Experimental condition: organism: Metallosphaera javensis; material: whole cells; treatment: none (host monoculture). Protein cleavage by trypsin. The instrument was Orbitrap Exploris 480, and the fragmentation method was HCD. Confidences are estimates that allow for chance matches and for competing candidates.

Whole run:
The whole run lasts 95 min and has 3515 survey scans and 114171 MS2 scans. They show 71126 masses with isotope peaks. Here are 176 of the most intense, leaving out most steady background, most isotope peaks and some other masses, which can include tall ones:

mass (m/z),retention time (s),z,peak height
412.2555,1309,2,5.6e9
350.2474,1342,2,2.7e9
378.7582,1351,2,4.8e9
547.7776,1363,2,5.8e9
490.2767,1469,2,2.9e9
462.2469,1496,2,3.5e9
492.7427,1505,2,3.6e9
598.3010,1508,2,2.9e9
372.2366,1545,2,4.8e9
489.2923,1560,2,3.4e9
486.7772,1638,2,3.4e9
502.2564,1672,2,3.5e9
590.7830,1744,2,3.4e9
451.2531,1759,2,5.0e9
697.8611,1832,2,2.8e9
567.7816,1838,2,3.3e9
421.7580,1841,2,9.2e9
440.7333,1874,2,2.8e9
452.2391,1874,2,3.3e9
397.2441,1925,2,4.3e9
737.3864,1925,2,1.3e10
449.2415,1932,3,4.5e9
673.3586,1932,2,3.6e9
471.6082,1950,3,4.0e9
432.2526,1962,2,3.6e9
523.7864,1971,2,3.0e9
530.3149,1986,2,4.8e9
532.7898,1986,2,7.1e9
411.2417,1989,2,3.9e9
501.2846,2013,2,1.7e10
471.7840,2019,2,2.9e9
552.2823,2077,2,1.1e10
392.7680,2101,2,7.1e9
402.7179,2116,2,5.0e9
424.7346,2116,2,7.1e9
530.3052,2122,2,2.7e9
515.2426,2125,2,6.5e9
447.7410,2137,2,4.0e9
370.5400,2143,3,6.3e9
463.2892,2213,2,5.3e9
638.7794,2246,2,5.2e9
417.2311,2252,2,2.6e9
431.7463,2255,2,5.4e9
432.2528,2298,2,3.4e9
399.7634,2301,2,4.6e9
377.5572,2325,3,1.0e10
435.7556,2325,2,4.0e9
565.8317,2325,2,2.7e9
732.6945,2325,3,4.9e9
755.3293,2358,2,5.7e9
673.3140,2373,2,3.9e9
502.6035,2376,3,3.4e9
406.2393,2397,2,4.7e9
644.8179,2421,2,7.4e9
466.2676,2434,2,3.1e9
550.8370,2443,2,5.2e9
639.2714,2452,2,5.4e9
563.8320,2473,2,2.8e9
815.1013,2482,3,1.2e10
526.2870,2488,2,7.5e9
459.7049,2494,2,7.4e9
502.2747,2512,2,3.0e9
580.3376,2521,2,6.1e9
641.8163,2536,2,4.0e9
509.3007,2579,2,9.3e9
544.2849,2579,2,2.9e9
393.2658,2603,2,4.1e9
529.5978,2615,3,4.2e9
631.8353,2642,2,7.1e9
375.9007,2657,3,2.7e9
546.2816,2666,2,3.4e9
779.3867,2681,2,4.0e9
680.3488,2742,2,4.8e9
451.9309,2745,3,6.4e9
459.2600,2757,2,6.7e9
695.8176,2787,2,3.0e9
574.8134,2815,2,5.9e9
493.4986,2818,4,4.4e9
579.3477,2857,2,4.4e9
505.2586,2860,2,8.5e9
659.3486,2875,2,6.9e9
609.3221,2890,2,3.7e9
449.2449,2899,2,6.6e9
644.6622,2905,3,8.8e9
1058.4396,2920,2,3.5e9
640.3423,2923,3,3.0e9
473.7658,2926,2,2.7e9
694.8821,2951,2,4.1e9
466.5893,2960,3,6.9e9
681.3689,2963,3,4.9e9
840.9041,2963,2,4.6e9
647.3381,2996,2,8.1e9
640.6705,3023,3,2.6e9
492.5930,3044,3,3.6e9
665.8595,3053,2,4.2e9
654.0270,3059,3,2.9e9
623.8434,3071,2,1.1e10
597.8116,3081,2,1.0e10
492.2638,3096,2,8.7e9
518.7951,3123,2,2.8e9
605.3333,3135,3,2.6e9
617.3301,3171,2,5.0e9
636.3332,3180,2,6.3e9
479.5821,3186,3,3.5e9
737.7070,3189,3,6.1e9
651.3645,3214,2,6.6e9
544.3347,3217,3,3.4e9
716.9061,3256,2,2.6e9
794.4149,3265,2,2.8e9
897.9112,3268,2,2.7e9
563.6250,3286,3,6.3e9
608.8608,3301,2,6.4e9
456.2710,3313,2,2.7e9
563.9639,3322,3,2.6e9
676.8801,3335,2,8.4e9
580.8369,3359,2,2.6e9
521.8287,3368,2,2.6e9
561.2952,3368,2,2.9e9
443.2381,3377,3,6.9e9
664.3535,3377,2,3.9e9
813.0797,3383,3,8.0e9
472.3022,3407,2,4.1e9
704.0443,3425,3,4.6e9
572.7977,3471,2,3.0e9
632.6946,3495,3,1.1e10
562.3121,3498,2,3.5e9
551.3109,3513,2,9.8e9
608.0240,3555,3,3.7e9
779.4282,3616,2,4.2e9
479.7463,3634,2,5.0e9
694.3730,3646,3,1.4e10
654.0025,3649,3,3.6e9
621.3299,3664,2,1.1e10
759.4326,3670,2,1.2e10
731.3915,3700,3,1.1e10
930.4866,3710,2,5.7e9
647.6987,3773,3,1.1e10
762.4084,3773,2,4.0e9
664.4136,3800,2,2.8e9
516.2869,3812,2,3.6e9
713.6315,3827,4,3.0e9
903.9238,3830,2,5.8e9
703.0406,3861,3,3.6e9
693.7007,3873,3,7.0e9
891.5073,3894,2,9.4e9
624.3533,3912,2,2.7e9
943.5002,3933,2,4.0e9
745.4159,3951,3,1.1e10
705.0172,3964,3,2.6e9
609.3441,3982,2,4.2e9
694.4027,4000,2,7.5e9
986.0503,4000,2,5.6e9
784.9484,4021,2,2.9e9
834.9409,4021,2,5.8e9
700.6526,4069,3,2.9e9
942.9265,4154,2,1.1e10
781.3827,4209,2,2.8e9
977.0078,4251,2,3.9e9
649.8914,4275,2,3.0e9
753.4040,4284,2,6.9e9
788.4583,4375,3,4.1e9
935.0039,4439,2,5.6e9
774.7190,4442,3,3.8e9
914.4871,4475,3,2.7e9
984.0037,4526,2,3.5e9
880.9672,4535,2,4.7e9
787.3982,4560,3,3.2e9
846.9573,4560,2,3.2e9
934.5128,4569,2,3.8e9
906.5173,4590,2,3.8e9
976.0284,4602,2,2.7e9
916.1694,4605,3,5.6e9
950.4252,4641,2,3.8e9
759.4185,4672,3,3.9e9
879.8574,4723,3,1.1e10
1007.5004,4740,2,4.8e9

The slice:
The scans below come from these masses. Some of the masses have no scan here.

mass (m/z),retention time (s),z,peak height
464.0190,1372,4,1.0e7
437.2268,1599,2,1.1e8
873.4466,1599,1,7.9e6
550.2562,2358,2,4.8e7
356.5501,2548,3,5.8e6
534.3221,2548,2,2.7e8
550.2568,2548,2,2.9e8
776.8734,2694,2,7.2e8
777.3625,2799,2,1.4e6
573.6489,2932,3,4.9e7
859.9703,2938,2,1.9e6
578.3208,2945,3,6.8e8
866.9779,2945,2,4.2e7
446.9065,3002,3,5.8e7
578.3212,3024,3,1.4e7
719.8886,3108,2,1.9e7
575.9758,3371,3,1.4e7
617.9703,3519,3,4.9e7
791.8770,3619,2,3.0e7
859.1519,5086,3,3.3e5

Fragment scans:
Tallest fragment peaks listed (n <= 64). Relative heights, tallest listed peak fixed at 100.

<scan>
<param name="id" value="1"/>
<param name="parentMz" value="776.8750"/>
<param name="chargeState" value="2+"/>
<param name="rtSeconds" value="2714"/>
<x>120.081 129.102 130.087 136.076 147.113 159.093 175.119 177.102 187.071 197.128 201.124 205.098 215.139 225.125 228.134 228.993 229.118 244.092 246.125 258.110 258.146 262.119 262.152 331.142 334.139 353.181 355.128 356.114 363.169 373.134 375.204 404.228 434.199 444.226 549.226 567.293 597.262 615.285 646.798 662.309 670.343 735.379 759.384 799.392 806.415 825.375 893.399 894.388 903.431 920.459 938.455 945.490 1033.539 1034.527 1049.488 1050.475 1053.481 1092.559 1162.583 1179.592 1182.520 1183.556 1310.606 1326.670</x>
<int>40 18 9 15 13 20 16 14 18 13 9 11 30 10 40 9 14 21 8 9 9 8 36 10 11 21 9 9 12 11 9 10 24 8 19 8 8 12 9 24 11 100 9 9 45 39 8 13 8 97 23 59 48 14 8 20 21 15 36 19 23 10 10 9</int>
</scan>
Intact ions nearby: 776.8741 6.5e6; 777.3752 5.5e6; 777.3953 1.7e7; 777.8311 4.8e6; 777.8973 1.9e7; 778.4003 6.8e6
Explained peaks: {"y1": 175.119, "y3": 404.228, "y4": 567.293, "y6": 735.379, "y7": 806.415, "y8": 920.459, "y9": 1033.539, "y10": 1162.583, "b2": 187.071, "b3": 244.092, "y8-NH3": 903.431, "b6-H2O": 615.285, "int(EGF)": 334.139, "imm(F)": 120.081, "imm(Y)": 136.076}
Sequence: GEGFEINAPAYTQR
Confidence: high, 99%

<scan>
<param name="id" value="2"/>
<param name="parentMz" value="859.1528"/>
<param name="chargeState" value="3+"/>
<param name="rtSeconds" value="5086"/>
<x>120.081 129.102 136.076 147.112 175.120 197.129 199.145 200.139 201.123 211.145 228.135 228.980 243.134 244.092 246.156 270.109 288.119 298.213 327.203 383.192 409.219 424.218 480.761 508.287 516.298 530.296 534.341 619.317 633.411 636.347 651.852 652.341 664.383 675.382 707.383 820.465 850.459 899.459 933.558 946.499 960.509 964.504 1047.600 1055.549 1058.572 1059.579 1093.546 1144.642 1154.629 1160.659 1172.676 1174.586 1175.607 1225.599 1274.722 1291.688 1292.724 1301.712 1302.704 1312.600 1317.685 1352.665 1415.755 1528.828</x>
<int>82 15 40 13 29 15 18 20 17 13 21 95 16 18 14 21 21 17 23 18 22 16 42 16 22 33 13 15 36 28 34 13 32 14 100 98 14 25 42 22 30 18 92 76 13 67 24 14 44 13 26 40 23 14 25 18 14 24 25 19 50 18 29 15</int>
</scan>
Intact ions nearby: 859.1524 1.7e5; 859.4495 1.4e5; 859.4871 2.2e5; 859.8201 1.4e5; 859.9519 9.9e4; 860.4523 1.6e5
Explained peaks: no assignments
Sequence: no confident match

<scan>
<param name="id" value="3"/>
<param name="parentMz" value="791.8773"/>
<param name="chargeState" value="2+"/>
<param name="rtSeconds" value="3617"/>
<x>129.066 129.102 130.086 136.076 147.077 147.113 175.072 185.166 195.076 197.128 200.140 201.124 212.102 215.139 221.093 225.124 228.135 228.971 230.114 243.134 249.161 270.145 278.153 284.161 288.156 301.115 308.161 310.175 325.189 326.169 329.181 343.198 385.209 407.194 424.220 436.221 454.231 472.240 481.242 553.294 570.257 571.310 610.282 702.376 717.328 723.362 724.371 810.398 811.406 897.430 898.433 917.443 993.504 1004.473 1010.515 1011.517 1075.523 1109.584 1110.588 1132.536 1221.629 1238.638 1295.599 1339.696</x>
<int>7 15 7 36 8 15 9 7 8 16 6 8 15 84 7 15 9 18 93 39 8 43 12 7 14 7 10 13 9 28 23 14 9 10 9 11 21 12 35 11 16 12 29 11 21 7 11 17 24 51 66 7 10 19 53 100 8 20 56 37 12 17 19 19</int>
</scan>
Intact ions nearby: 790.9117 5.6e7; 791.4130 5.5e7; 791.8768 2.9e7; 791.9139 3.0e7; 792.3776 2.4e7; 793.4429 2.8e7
Explained peaks: {"y1": 147.113, "y2": 278.153, "y3": 407.194, "y4": 570.257, "y5": 717.328, "y7": 917.443, "y8": 1004.473, "y9": 1075.523, "y10": 1132.536, "y11": 1295.599, "b2": 175.072, "b3": 288.156, "y1-H2O": 129.102, "y1-NH3": 130.086, "b3-H2O": 270.145, "a2": 147.077, "imm(Y)": 136.076}
Sequence: SSIYGASSLFYEMK
Confidence: high, 99%

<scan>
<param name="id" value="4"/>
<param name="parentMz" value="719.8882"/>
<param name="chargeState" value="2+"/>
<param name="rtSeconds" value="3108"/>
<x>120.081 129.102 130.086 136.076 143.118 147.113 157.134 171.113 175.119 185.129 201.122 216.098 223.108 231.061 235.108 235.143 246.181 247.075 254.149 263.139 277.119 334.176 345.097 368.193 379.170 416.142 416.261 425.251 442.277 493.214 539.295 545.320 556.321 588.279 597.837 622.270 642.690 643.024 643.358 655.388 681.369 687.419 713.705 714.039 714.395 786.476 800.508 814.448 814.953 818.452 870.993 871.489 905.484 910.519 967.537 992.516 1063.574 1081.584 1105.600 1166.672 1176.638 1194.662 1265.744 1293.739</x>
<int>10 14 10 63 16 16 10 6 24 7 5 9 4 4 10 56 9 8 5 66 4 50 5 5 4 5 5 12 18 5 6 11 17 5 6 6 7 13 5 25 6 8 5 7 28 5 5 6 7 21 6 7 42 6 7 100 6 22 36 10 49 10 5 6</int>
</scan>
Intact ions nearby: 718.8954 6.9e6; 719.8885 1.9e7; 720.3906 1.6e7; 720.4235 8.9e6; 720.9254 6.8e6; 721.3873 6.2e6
Explained peaks: {"y1": 175.119, "y4": 442.277, "y5": 556.321, "y6": 655.388, "y7": 818.452, "y8": 905.484, "y9": 992.516, "y10": 1105.600, "y11": 1176.638, "b2": 263.139, "b3": 334.176, "y4-NH3": 425.251, "y5-NH3": 539.295, "a2": 235.143, "int(GI-CO)": 143.118, "int(AL-CO)": 157.134, "int(GI)": 171.113, "int(AL)": 185.129, "int(LS)": 201.122, "int(YA)": 235.108, "int(VNPG)": 368.193, "imm(Y)": 136.076}
Sequence: VYALSSYVNPGIR
Confidence: high, 99%
Likely also present: RVDVLMPVGNLVK, 2+, precursor 720.42. Ions: y1 147.113, y2 246.181, b6 714.395, b8 910.519, b9 967.537, b10 1081.584, b11 1194.662, b12 1293.739

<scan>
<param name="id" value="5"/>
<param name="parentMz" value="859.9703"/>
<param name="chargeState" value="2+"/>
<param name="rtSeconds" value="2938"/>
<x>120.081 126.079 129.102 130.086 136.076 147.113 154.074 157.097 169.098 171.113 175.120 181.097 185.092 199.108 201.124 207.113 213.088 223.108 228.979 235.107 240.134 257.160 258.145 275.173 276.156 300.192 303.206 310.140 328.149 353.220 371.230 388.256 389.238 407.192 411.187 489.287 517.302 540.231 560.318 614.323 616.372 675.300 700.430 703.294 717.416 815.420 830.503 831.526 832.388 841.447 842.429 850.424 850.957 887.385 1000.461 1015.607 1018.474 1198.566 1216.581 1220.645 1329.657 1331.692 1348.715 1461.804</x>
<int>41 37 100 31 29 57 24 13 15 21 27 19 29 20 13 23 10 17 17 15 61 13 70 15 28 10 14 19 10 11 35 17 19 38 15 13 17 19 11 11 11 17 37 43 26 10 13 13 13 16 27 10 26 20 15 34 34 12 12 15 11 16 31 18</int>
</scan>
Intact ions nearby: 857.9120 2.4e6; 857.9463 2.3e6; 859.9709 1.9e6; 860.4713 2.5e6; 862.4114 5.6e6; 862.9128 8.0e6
Explained peaks: {"y1": 147.113, "y2": 275.173, "y3": 388.256, "y4": 517.302, "y5": 616.372, "y6": 717.416, "y7": 830.503, "y8++": 489.287, "y10": 1220.645, "y12": 1348.715, "y13": 1461.804, "b2": 258.145, "b3": 371.230, "b6": 614.323, "b12": 1331.692, "y1-H2O": 129.102, "y1-NH3": 130.086, "y2-H2O": 257.160, "b2-H2O": 240.134, "b3-H2O": 353.220, "p-H2O++": 850.957, "imm(F)": 120.081}
Sequence: EKLGADQFITVEIQK
Confidence: high, 99%

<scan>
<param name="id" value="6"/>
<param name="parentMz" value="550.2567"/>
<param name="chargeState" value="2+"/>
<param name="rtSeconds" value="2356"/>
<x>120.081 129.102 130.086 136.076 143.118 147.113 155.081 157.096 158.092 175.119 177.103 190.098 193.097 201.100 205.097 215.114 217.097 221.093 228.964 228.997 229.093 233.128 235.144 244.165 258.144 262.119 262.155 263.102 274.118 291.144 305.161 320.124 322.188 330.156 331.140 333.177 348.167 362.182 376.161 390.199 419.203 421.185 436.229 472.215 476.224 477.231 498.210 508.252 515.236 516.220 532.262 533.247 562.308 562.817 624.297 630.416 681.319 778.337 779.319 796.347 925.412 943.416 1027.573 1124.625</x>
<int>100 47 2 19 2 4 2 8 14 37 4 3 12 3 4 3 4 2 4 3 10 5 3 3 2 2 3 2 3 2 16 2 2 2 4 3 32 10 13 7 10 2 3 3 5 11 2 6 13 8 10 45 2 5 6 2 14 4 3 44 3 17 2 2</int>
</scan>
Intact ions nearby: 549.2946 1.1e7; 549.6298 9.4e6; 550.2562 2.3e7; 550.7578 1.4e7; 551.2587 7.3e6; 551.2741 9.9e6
Explained peaks: {"y1": 147.113, "y3": 333.177, "y4": 390.199, "y5": 477.231, "y6": 624.297, "y7": 681.319, "y8": 796.347, "y9": 943.416, "y9++": 472.215, "b2": 157.096, "y1-NH3": 130.086, "y2-H2O": 258.144, "y8-H2O": 778.337, "y8-NH3": 779.319, "y9-H2O": 925.412, "a2": 129.102, "int(GF-CO)": 177.103, "int(GF)": 205.097, "int(FD)": 263.102, "int(FDG)": 320.124, "imm(F)": 120.081}
Sequence: GVFDGFSGGEK
Confidence: high, 99%

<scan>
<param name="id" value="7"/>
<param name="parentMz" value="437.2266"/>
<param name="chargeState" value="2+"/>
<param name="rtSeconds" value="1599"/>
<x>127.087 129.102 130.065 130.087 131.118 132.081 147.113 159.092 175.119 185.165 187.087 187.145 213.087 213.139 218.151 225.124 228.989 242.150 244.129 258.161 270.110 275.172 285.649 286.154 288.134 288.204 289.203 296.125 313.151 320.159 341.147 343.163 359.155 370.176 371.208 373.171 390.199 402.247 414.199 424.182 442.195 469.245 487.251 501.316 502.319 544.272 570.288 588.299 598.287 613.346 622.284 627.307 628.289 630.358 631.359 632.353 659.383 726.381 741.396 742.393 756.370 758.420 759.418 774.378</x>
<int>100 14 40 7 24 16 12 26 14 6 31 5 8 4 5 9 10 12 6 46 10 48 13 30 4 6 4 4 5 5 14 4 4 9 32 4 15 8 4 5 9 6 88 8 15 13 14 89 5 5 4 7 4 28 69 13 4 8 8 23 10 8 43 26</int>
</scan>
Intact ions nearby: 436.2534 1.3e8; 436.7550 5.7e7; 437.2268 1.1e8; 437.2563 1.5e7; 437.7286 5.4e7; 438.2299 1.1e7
Explained peaks: {"y1": 147.113, "y2": 218.151, "y3": 275.172, "y4": 390.199, "y5": 487.251, "y5++": 244.129, "y6": 588.299, "y7": 774.378, "b2": 286.154, "y1-H2O": 129.102, "y1-NH3": 130.087, "y4-NH3": 373.171, "y4-NH3++": 187.087, "y5-H2O": 469.245, "y6-H2O": 570.288, "y6-H2O++": 285.649, "y7-H2O": 756.370, "a2": 258.161, "int(PD)": 213.087, "int(PDG)": 270.110, "int(WT)": 288.134, "int(PDGA)": 341.147, "imm(W)": 159.092}
Sequence: VWTPDGAK
Confidence: high, 99%

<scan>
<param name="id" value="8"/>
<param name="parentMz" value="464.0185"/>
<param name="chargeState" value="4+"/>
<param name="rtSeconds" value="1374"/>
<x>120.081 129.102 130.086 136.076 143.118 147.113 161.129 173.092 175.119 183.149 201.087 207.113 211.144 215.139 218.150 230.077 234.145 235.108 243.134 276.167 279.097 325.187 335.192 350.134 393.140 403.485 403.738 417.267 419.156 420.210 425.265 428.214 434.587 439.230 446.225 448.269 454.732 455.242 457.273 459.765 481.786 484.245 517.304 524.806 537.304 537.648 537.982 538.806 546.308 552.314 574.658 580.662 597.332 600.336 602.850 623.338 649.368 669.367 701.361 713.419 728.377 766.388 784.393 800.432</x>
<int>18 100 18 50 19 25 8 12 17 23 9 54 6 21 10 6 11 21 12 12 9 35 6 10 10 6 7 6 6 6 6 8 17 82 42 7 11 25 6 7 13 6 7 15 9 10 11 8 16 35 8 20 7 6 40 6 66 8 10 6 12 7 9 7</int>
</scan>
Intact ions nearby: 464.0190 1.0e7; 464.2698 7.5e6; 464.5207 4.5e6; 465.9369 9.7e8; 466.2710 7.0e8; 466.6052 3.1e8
Explained peaks: {"y1": 175.119, "y2": 276.167, "y3": 439.230, "y4": 552.314, "y5": 649.368, "y5++": 325.187, "y13+++": 537.648, "y13++++": 403.485, "y14+++": 580.662, "b2": 243.134, "b8++": 457.273, "b9++": 538.806, "b10++": 602.850, "b11+++": 434.587, "b8-H2O++": 448.269, "a2": 215.139, "p-NH3++++": 459.765, "int(PL-CO)": 183.149, "int(PL)": 211.144, "imm(Y)": 136.076, "y13++++ iso1": 403.738, "y13+++ iso1": 537.982}
Sequence: LEEK[Methyl]GKITYKPLYTR
Confidence: very low, 35%
Lower-ranked matches: LEEKGK[Methyl]ITYKPLYTR, very low, 35%; LEE[Methyl]KGKITYKPLYTR, very low, 10%
The peaks do not settle the modification site.

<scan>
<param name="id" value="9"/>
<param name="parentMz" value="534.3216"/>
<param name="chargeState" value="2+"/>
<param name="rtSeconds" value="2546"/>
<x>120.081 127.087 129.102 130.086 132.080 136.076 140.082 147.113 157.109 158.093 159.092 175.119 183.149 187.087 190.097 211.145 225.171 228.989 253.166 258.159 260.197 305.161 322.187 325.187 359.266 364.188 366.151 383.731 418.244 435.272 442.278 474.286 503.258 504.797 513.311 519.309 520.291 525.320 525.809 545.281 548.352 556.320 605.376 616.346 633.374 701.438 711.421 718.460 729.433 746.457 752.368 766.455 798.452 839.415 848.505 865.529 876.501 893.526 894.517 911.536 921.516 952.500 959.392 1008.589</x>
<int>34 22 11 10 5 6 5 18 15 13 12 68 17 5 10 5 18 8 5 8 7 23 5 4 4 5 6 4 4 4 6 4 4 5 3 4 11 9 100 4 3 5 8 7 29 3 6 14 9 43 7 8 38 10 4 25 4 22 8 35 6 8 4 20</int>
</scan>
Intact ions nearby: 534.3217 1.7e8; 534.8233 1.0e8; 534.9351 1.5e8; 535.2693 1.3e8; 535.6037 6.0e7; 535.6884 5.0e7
Explained peaks: no assignments
Sequence: no reliable match

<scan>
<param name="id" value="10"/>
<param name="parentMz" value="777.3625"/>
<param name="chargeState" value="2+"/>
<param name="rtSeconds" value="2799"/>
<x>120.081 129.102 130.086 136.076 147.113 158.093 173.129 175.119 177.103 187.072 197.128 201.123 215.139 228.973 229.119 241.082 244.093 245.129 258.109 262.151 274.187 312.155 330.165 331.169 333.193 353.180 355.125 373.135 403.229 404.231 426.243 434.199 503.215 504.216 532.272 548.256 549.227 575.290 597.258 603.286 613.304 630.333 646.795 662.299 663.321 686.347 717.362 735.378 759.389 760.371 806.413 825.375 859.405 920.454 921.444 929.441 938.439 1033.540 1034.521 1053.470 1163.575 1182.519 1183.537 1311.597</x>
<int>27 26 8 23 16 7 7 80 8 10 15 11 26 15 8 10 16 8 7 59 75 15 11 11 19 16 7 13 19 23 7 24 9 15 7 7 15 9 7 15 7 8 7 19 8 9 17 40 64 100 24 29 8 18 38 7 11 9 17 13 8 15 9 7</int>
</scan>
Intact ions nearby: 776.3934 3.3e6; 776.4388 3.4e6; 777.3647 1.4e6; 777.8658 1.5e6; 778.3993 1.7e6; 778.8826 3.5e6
Against scan 1, this peptide measures about 0.97 Da heavier. The peaks in common include that scan's b2, b3, y1, y6 and y7. Moved by the same mass: that scan's y8 to 921.444, y9 to 1034.521, y10 to 1163.575.
Explained peaks: {"y1": 175.119, "y6": 735.378, "y7": 806.413, "y8": 921.444, "y9": 1034.521, "y10": 1163.575, "b2": 187.072, "b3": 244.093, "y1-NH3": 158.093, "y6-H2O": 717.362, "imm(F)": 120.081, "imm(Y)": 136.076}
Sequence: GEGFEIN[Deamidated]APAYTQR
Confidence: high, 99%

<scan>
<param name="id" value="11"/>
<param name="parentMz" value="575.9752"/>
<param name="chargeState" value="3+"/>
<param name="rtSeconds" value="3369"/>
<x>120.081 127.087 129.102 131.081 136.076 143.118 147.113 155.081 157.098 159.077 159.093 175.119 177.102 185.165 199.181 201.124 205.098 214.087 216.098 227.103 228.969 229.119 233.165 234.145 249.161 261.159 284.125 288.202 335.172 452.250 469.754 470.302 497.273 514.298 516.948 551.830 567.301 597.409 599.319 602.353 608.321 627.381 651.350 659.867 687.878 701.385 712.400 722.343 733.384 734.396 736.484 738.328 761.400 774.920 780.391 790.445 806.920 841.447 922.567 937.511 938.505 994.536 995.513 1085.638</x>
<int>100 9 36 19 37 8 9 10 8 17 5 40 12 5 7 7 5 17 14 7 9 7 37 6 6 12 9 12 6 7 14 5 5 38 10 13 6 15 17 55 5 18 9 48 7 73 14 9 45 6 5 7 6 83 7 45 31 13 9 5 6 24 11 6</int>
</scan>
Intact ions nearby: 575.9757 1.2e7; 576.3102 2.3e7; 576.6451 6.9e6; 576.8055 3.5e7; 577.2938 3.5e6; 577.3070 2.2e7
Explained peaks: {"y1": 175.119, "y2": 288.202, "y5": 597.409, "y7++": 470.302, "y8++": 551.830, "y9++": 602.353, "y10++": 659.867, "y11++": 733.384, "y12++": 806.920, "b2": 261.159, "y6-NH3": 736.484, "y7-NH3": 922.567, "y10-NH3++": 651.350, "y11-CH4SO++": 701.385, "y12-CH4SO++": 774.920, "a2": 233.165, "imm(F)": 120.081, "imm(Y)": 136.076, "imm(W)": 159.093}
Sequence: IFM[Oxidation]DTYWRPVIIR
Confidence: high, 99%

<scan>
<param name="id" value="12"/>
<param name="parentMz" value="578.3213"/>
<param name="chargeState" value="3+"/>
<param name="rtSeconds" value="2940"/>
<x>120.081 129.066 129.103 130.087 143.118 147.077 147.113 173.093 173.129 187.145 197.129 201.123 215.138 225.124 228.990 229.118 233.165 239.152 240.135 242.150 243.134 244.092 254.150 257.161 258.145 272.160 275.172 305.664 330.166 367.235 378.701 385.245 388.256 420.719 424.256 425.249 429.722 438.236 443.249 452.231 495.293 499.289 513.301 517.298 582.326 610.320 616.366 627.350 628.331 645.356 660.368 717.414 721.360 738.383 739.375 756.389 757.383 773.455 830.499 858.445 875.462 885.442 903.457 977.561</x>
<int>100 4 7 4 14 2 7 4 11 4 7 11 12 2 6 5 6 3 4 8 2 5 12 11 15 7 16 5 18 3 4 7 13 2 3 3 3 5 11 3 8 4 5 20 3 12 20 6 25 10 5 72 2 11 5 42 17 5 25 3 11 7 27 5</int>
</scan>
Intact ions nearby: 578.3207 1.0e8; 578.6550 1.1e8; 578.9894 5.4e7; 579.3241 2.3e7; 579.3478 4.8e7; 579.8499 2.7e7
Compared with scan 5, the neutral mass is about 14.02 Da heavier. The peaks in common include that scan's y1, y2, y3, y4, y5, y6 and y7. Shifted by that mass: that scan's b2 to 272.160, b3 to 385.245, b6 to 628.331.
Explained peaks: {"y1": 147.113, "y2": 275.172, "y3": 388.256, "y4": 517.298, "y5": 616.366, "y6": 717.414, "y7": 830.499, "y8": 977.561, "b2": 272.160, "b3": 385.245, "b5": 513.301, "b6": 628.331, "b7": 756.389, "b7++": 378.701, "b8": 903.457, "b8++": 452.231, "y1-H2O": 129.103, "y1-NH3": 130.087, "y2-H2O": 257.161, "y2-NH3": 258.145, "y4-H2O": 499.289, "b2-H2O": 254.150, "b3-H2O": 367.235, "b4-H2O": 424.256, "b5-H2O": 495.293, "b6-H2O": 610.320, "b6-H2O++": 305.664, "b7-H2O": 738.383, "b8-H2O": 885.442, "a8": 875.462, "int(GA)": 129.066, "int(TV-CO)": 173.129, "int(IT-CO)": 187.145, "int(IT-H2O)": 197.129, "int(TV)": 201.123, "int(IT)": 215.138, "int(EI-H2O)": 225.124, "int(VE)": 229.118, "int(IQ)": 242.150, "int(EI)": 243.134, "int(DQ)": 244.092, "int(TVE)": 330.166, "int(ITVE)": 443.249, "imm(F)": 120.081}
Sequence: EK[Methyl]LGADQFITVEIQK
Confidence: medium, 65%
Lower-ranked matches: E[Methyl]KLGADQFITVEIQK, very low, 20%
The peaks do not settle the modification site.

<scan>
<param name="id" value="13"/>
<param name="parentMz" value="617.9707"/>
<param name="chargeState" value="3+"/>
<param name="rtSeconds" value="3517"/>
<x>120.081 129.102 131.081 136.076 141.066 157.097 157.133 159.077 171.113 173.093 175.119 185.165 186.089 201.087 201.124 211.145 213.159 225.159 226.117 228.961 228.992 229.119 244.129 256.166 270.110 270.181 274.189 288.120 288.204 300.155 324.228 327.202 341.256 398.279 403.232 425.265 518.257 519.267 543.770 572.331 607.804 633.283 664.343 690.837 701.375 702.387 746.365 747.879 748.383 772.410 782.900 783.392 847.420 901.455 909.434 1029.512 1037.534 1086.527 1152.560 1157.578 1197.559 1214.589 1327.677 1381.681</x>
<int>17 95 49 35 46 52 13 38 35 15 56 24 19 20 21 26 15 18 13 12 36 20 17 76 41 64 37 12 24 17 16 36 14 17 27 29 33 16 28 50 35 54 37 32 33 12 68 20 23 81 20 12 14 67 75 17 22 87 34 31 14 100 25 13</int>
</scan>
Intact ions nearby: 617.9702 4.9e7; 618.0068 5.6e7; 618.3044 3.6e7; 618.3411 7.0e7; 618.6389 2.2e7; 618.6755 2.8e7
Explained peaks: {"y1": 175.119, "y2": 274.189, "y3": 403.232, "y4": 518.257, "y5": 633.283, "y6": 746.365, "y7": 909.434, "y8": 1037.534, "y8++": 519.267, "y9": 1152.560, "y11++": 690.837, "y13++": 782.900, "y14++": 847.420, "b2": 159.077, "b3": 288.120, "b2-H2O": 141.066, "b3-H2O": 270.110, "a2": 131.081, "int(ALD)": 300.155, "imm(Y)": 136.076}
Sequence: GTEALDLDKYLDDEVR
Confidence: high, 99%
Likely also present: VGVLGVIGAGQEAEFHIR, 3+, precursor 618.01. Ions: b2 157.097, b3 256.166, y2 288.204, y3 425.265, y4 572.331, y5 701.375, y6 772.410, y7 901.455, y8 1029.512, y10 1157.578, y11 1214.589, y12 1327.677

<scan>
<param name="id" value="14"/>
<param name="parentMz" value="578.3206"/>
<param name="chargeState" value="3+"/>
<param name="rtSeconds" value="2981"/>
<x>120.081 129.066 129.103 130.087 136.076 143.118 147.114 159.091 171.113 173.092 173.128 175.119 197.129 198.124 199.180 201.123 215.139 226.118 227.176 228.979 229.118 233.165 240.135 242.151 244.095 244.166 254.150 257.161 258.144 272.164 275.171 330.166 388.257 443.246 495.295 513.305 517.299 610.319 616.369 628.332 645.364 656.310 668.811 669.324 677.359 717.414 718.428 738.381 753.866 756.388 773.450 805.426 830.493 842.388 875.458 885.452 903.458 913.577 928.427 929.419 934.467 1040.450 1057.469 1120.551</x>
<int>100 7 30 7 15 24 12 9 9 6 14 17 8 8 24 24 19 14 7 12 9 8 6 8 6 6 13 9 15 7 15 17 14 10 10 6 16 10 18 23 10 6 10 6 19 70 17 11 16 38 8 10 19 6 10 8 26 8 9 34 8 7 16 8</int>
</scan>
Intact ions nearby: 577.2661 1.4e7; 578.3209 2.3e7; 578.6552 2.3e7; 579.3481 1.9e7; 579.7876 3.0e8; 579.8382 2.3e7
Against scan 5, this peptide measures about 14.01 Da heavier. Shared peaks include scan 5's y1, y2, y3, y4, y5, y6 and y7. Shifted by that mass: scan 5's b2 to 272.164, b6 to 628.332.
Explained peaks: {"y1": 147.114, "y2": 275.171, "y3": 388.257, "y4": 517.299, "y5": 616.369, "y6": 717.414, "y7": 830.493, "b2": 272.164, "b5": 513.305, "b6": 628.332, "b7": 756.388, "b8": 903.458, "y1-H2O": 129.103, "y1-NH3": 130.087, "y2-H2O": 257.161, "y2-NH3": 258.144, "b2-H2O": 254.150, "b5-H2O": 495.295, "b6-H2O": 610.319, "b7-H2O": 738.381, "b8-H2O": 885.452, "a2": 244.166, "int(GA)": 129.066, "int(LG-CO)": 143.118, "int(LG)": 171.113, "int(TV-CO)": 173.128, "int(IT-H2O)": 197.129, "int(TV)": 201.123, "int(IT)": 215.139, "int(VE)": 229.118, "int(IQ)": 242.151, "int(DQ)": 244.095, "int(TVE)": 330.166, "imm(F)": 120.081}
Sequence: EK[Methyl]LGADQFITVEIQK
Confidence: medium, 65%
Lower-ranked matches: E[Methyl]KLGADQFITVEIQK, very low, 20%
The peaks do not settle the modification site.

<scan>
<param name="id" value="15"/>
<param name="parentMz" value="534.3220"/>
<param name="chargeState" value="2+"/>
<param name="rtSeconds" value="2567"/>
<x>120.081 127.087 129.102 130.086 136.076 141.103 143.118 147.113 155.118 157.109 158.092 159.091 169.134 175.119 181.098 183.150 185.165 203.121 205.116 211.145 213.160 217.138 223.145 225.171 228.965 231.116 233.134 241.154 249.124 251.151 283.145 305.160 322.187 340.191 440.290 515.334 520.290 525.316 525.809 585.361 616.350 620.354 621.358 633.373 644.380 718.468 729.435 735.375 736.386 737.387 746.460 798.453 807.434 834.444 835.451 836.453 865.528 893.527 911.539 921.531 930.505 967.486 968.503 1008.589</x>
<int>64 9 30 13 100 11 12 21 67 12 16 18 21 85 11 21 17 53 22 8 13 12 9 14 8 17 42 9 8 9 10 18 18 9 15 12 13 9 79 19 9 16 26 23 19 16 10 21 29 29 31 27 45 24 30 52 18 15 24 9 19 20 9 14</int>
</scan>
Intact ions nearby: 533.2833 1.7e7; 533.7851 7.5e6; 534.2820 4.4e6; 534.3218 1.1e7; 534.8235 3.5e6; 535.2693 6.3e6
Explained peaks: no assignments
Sequence: not identified

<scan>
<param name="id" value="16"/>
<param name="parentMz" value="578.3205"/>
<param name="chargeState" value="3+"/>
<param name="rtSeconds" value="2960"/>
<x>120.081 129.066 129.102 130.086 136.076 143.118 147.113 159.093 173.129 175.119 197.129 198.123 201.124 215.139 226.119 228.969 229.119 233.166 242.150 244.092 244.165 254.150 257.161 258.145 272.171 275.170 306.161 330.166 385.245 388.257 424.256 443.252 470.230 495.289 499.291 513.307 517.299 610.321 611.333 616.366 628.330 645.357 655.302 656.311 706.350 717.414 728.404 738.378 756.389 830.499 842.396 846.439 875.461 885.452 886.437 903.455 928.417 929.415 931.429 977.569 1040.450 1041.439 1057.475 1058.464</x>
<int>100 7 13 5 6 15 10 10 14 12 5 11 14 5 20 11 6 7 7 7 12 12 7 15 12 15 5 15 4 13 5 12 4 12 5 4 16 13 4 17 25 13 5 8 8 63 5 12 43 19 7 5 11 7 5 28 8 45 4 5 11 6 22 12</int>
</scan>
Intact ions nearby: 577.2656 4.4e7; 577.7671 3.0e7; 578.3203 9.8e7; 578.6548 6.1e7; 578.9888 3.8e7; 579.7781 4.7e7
Against scan 5, this peptide measures about 14.01 Da heavier. Shared peaks include that scan's y1, y2, y3, y4, y5, y6 and y7. Shifted by that mass: scan 5's b3 to 385.245, b6 to 628.330.
Explained peaks: {"y1": 147.113, "y2": 275.170, "y3": 388.257, "y4": 517.299, "y5": 616.366, "y6": 717.414, "y7": 830.499, "y8": 977.569, "b3": 385.245, "b5": 513.307, "b6": 628.330, "b7": 756.389, "b8": 903.455, "y1-H2O": 129.102, "y1-NH3": 130.086, "y2-H2O": 257.161, "y2-NH3": 258.145, "y4-H2O": 499.291, "b2-H2O": 254.150, "b4-H2O": 424.256, "b5-H2O": 495.289, "b6-H2O": 610.321, "b7-H2O": 738.378, "b8-H2O": 885.452, "b8-NH3": 886.437, "a2": 244.165, "a8": 875.461, "int(GA)": 129.066, "int(TV-CO)": 173.129, "int(IT-H2O)": 197.129, "int(TV)": 201.124, "int(IT)": 215.139, "int(VE)": 229.119, "int(IQ)": 242.150, "int(DQ)": 244.092, "int(TVE)": 330.166, "int(ITVE)": 443.252, "imm(F)": 120.081}
Sequence: EK[Methyl]LGADQFITVEIQK
Confidence: medium, 65%
Lower-ranked matches: E[Methyl]KLGADQFITVEIQK, very low, 20%
The peaks do not settle the modification site.

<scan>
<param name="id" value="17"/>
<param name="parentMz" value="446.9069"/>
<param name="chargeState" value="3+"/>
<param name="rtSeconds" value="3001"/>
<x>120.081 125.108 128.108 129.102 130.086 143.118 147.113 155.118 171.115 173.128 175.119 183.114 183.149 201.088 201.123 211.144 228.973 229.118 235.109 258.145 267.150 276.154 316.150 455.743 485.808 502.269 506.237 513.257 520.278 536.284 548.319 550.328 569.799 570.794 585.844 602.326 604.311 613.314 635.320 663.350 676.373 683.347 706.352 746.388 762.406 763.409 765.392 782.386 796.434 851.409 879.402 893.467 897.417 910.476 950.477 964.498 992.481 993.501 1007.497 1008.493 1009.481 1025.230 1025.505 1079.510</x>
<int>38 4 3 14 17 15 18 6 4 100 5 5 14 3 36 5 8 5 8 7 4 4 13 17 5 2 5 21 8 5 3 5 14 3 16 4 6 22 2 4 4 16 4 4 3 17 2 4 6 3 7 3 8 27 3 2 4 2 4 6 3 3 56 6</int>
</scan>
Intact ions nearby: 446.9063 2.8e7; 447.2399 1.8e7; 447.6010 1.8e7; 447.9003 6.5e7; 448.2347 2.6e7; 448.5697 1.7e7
Explained peaks: {"y1": 147.113, "y2": 276.154, "y4": 520.278, "y5": 676.373, "y6": 763.409, "y7": 910.476, "y7++": 455.743, "y8": 1025.505, "y8++": 513.257, "y9++": 569.799, "y10++": 613.314, "b2": 201.123, "y1-H2O": 129.102, "y1-NH3": 130.086, "y2-H2O": 258.145, "y4-H2O": 502.269, "y6-NH3": 746.388, "y8-H2O": 1007.497, "y10-H2O++": 604.311, "b2-H2O": 183.114, "a2": 173.128, "int(LD)": 229.118, "int(FS)": 235.109, "int(SLD)": 316.150, "int(DFSR)": 506.237, "imm(F)": 120.081}
Sequence: LSLDFSRPFEK
Confidence: high, 99%

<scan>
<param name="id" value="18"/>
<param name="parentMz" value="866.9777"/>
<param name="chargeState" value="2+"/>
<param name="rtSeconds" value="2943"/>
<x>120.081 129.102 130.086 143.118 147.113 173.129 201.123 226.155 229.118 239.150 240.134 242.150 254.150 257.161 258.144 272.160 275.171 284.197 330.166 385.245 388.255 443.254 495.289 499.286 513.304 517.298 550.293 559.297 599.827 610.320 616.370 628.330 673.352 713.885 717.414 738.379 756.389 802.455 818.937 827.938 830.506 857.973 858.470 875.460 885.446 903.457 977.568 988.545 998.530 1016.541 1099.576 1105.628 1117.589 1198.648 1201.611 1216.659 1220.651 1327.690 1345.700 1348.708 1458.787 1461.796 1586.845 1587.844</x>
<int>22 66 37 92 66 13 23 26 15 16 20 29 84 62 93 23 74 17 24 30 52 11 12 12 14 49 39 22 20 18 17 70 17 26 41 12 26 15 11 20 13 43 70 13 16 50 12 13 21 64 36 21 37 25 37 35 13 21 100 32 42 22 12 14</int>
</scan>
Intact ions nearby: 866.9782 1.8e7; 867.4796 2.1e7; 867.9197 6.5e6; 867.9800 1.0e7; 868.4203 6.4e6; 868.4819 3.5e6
Against scan 5, this peptide measures about 14.01 Da heavier. Recurring here: scan 5's y3, y4, y5, y6, y7, y10, y12 and y13. Shifted by that mass: that scan's b2 to 272.160, b3 to 385.245, b6 to 628.330, b12 to 1345.700.
Explained peaks: {"y1": 147.113, "y2": 275.171, "y3": 388.255, "y4": 517.298, "y5": 616.370, "y6": 717.414, "y7": 830.506, "y8": 977.568, "y9": 1105.628, "y10": 1220.651, "y12": 1348.708, "y13": 1461.796, "y14++": 802.455, "b2": 272.160, "b3": 385.245, "b5": 513.304, "b6": 628.330, "b7": 756.389, "b8": 903.457, "b9": 1016.541, "b10": 1117.589, "b10++": 559.297, "b11": 1216.659, "b12": 1345.700, "b12++": 673.352, "b13": 1458.787, "b14": 1586.845, "y1-H2O": 129.102, "y1-NH3": 130.086, "y2-H2O": 257.161, "y2-NH3": 258.144, "y4-H2O": 499.286, "b2-H2O": 254.150, "b5-H2O": 495.289, "b6-H2O": 610.320, "b7-H2O": 738.379, "b8-H2O": 885.446, "b9-H2O": 998.530, "b10-H2O": 1099.576, "b10-H2O++": 550.293, "b11-H2O": 1198.648, "b11-H2O++": 599.827, "b12-H2O": 1327.690, "a8": 875.460, "a9": 988.545, "p-H2O++": 857.973, "p-NH3++": 858.470, "int(TV-CO)": 173.129, "int(TV)": 201.123, "int(VE)": 229.118, "int(IQ)": 242.150, "int(TVE)": 330.166, "imm(F)": 120.081, "b14 iso1": 1587.844}
Sequence: EK[Methyl]LGADQFITVEIQK
Confidence: fairly high, 85%

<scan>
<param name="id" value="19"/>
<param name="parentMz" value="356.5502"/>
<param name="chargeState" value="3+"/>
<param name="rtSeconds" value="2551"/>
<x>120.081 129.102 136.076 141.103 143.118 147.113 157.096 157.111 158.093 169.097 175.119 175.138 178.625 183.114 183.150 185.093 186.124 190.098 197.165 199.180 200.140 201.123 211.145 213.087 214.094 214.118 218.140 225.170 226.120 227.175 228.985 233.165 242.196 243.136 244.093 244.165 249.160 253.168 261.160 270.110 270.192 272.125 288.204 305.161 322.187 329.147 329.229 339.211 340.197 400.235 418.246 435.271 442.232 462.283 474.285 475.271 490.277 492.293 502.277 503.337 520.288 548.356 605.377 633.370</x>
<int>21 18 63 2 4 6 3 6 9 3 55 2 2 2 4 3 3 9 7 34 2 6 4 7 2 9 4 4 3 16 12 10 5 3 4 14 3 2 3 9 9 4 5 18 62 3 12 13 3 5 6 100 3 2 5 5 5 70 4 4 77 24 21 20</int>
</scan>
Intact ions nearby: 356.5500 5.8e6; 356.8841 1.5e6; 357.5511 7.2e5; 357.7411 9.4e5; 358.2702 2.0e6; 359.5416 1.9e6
Explained peaks: {"y1": 175.119, "y2": 322.187, "y3": 435.271, "y3++": 218.140, "y4": 548.356, "b2": 270.192, "b4": 520.288, "b5": 633.370, "y1-NH3": 158.093, "y2-NH3": 305.161, "y3-NH3": 418.246, "b2-NH3": 253.168, "b3-H2O": 339.211, "b3-NH3": 340.197, "b4-H2O": 502.277, "a2": 242.196, "a3": 329.229, "a4": 492.293, "a5": 605.377, "int(LL-CO)": 199.180, "int(LL)": 227.175, "int(LF-CO)": 233.165, "int(LF)": 261.160, "imm(F)": 120.081, "imm(Y)": 136.076}
Sequence: R[Methyl]VSYLLFR
Confidence: fairly high, 85%

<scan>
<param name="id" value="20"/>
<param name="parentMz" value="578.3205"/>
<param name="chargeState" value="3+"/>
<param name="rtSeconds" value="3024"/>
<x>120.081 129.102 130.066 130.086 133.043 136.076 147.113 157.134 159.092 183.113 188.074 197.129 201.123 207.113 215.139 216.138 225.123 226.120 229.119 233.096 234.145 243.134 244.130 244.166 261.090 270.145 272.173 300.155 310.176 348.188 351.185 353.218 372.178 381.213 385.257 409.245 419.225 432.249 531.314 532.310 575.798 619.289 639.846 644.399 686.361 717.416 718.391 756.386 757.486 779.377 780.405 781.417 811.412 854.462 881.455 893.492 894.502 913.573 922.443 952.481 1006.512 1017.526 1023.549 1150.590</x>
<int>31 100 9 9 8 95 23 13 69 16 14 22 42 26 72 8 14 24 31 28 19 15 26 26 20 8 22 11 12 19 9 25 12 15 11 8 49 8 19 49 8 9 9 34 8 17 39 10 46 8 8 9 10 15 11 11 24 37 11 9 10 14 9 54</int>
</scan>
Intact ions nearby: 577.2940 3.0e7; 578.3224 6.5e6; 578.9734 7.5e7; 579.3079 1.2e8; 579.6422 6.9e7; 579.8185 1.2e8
Explained peaks: no assignments
Sequence: no confident match

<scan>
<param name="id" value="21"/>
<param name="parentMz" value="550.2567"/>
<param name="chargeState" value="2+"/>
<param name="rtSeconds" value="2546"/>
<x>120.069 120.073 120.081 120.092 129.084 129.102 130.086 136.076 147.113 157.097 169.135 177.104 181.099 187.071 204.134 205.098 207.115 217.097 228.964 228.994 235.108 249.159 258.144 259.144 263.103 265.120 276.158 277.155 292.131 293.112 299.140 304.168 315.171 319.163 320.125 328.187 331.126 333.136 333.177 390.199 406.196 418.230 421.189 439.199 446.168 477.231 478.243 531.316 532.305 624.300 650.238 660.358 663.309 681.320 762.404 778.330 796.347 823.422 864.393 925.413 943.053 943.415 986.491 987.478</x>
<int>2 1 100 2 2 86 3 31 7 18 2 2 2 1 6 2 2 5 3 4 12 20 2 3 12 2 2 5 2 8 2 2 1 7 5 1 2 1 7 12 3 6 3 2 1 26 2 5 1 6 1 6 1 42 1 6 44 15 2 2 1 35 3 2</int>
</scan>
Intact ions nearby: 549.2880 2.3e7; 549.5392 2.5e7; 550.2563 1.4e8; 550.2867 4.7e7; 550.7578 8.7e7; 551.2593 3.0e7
The same precursor as scan 6, but 3 min later. The peaks in common include that scan's y1, y3, y4, y5, y6, y7, y8 and y9.
Explained peaks: {"y1": 147.113, "y2": 276.158, "y3": 333.177, "y4": 390.199, "y5": 477.231, "y6": 624.300, "y7": 681.320, "y8": 796.347, "y9": 943.415, "b2": 157.097, "b3": 304.168, "y1-NH3": 130.086, "y2-H2O": 258.144, "y7-H2O": 663.309, "y9-H2O": 925.413, "a2": 129.102, "int(GF-CO)": 177.104, "int(GE)": 187.071, "int(GF)": 205.098, "int(FS-CO)": 207.115, "int(FS-H2O)": 217.097, "int(FS)": 235.108, "int(FD)": 263.103, "int(GFS)": 292.131, "int(FDG)": 320.125, "int(SGGE)": 331.126, "imm(F)": 120.081}
Sequence: GVFDGFSGGEK
Confidence: high, 99%
Likely also present: LYYEIVDGK, 2+, precursor 550.29. Ions: y2 204.134, b2 277.155, y3 319.163, y4 418.230, y5 531.316, y6 660.358, y7 823.422, y8 986.491

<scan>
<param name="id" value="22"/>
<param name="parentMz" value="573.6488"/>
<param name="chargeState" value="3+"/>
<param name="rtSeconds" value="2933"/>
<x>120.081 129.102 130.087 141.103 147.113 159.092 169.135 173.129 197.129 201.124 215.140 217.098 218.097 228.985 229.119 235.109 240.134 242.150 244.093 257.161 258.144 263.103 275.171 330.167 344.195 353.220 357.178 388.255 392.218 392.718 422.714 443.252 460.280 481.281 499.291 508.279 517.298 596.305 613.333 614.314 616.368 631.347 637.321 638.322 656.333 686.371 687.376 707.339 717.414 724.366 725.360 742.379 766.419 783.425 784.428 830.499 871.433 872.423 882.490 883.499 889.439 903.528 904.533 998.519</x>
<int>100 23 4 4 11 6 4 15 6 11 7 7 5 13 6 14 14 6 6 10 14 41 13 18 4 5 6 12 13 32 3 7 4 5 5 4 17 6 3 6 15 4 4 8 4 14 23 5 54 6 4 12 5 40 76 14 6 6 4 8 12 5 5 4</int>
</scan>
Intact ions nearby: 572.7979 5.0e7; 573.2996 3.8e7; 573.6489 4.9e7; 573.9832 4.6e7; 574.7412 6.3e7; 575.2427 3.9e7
The same neutral mass as scan 5, in a different charge state and at about the same time. The peaks in common include scan 5's b6, y1, y2, y3, y4, y5, y6 and y7.
Explained peaks: {"y1": 147.113, "y2": 275.171, "y3": 388.255, "y4": 517.298, "y5": 616.368, "y6": 717.414, "y7": 830.499, "b2": 258.144, "b5": 499.291, "b6": 614.314, "b7": 742.379, "b8": 889.439, "y1-H2O": 129.102, "y1-NH3": 130.087, "y2-H2O": 257.161, "b2-H2O": 240.134, "b3-H2O": 353.220, "b5-H2O": 481.281, "b6-H2O": 596.305, "b7-H2O": 724.366, "b8-H2O": 871.433, "b8-NH3": 872.423, "int(TV-CO)": 173.129, "int(IT-H2O)": 197.129, "int(TV)": 201.124, "int(IT)": 215.140, "int(VE)": 229.119, "int(IQ)": 242.150, "int(DQ)": 244.093, "int(TVE)": 330.167, "int(LGAD)": 357.178, "int(ITVE)": 443.252, "imm(F)": 120.081}
Sequence: EKLGADQFITVEIQK
Confidence: high, 99%
Likely also present: FDVPPELAEK, 2+, precursor 572.80. Ions: b2 263.103, y4 460.280, y6 686.371, y7 783.425, y8 882.490

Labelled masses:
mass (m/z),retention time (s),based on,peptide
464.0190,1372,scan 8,LEEK[Methyl]GKITYKPLYTR (site uncertain)
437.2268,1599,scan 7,VWTPDGAK
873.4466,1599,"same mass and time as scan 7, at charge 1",VWTPDGAK
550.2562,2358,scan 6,GVFDGFSGGEK
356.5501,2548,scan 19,R[Methyl]VSYLLFR
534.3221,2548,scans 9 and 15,unassigned
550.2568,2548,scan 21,GVFDGFSGGEK
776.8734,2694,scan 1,GEGFEINAPAYTQR
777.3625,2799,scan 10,GEGFEIN[Deamidated]APAYTQR
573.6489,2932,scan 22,EKLGADQFITVEIQK
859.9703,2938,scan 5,EKLGADQFITVEIQK
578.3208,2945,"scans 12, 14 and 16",EK[Methyl]LGADQFITVEIQK (site uncertain)
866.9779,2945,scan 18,EK[Methyl]LGADQFITVEIQK
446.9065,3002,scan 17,LSLDFSRPFEK
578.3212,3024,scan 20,unassigned
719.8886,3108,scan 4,VYALSSYVNPGIR
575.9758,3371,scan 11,IFM[Oxidation]DTYWRPVIIR
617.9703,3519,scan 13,GTEALDLDKYLDDEVR
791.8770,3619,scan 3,SSIYGASSLFYEMK
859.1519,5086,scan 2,unassigned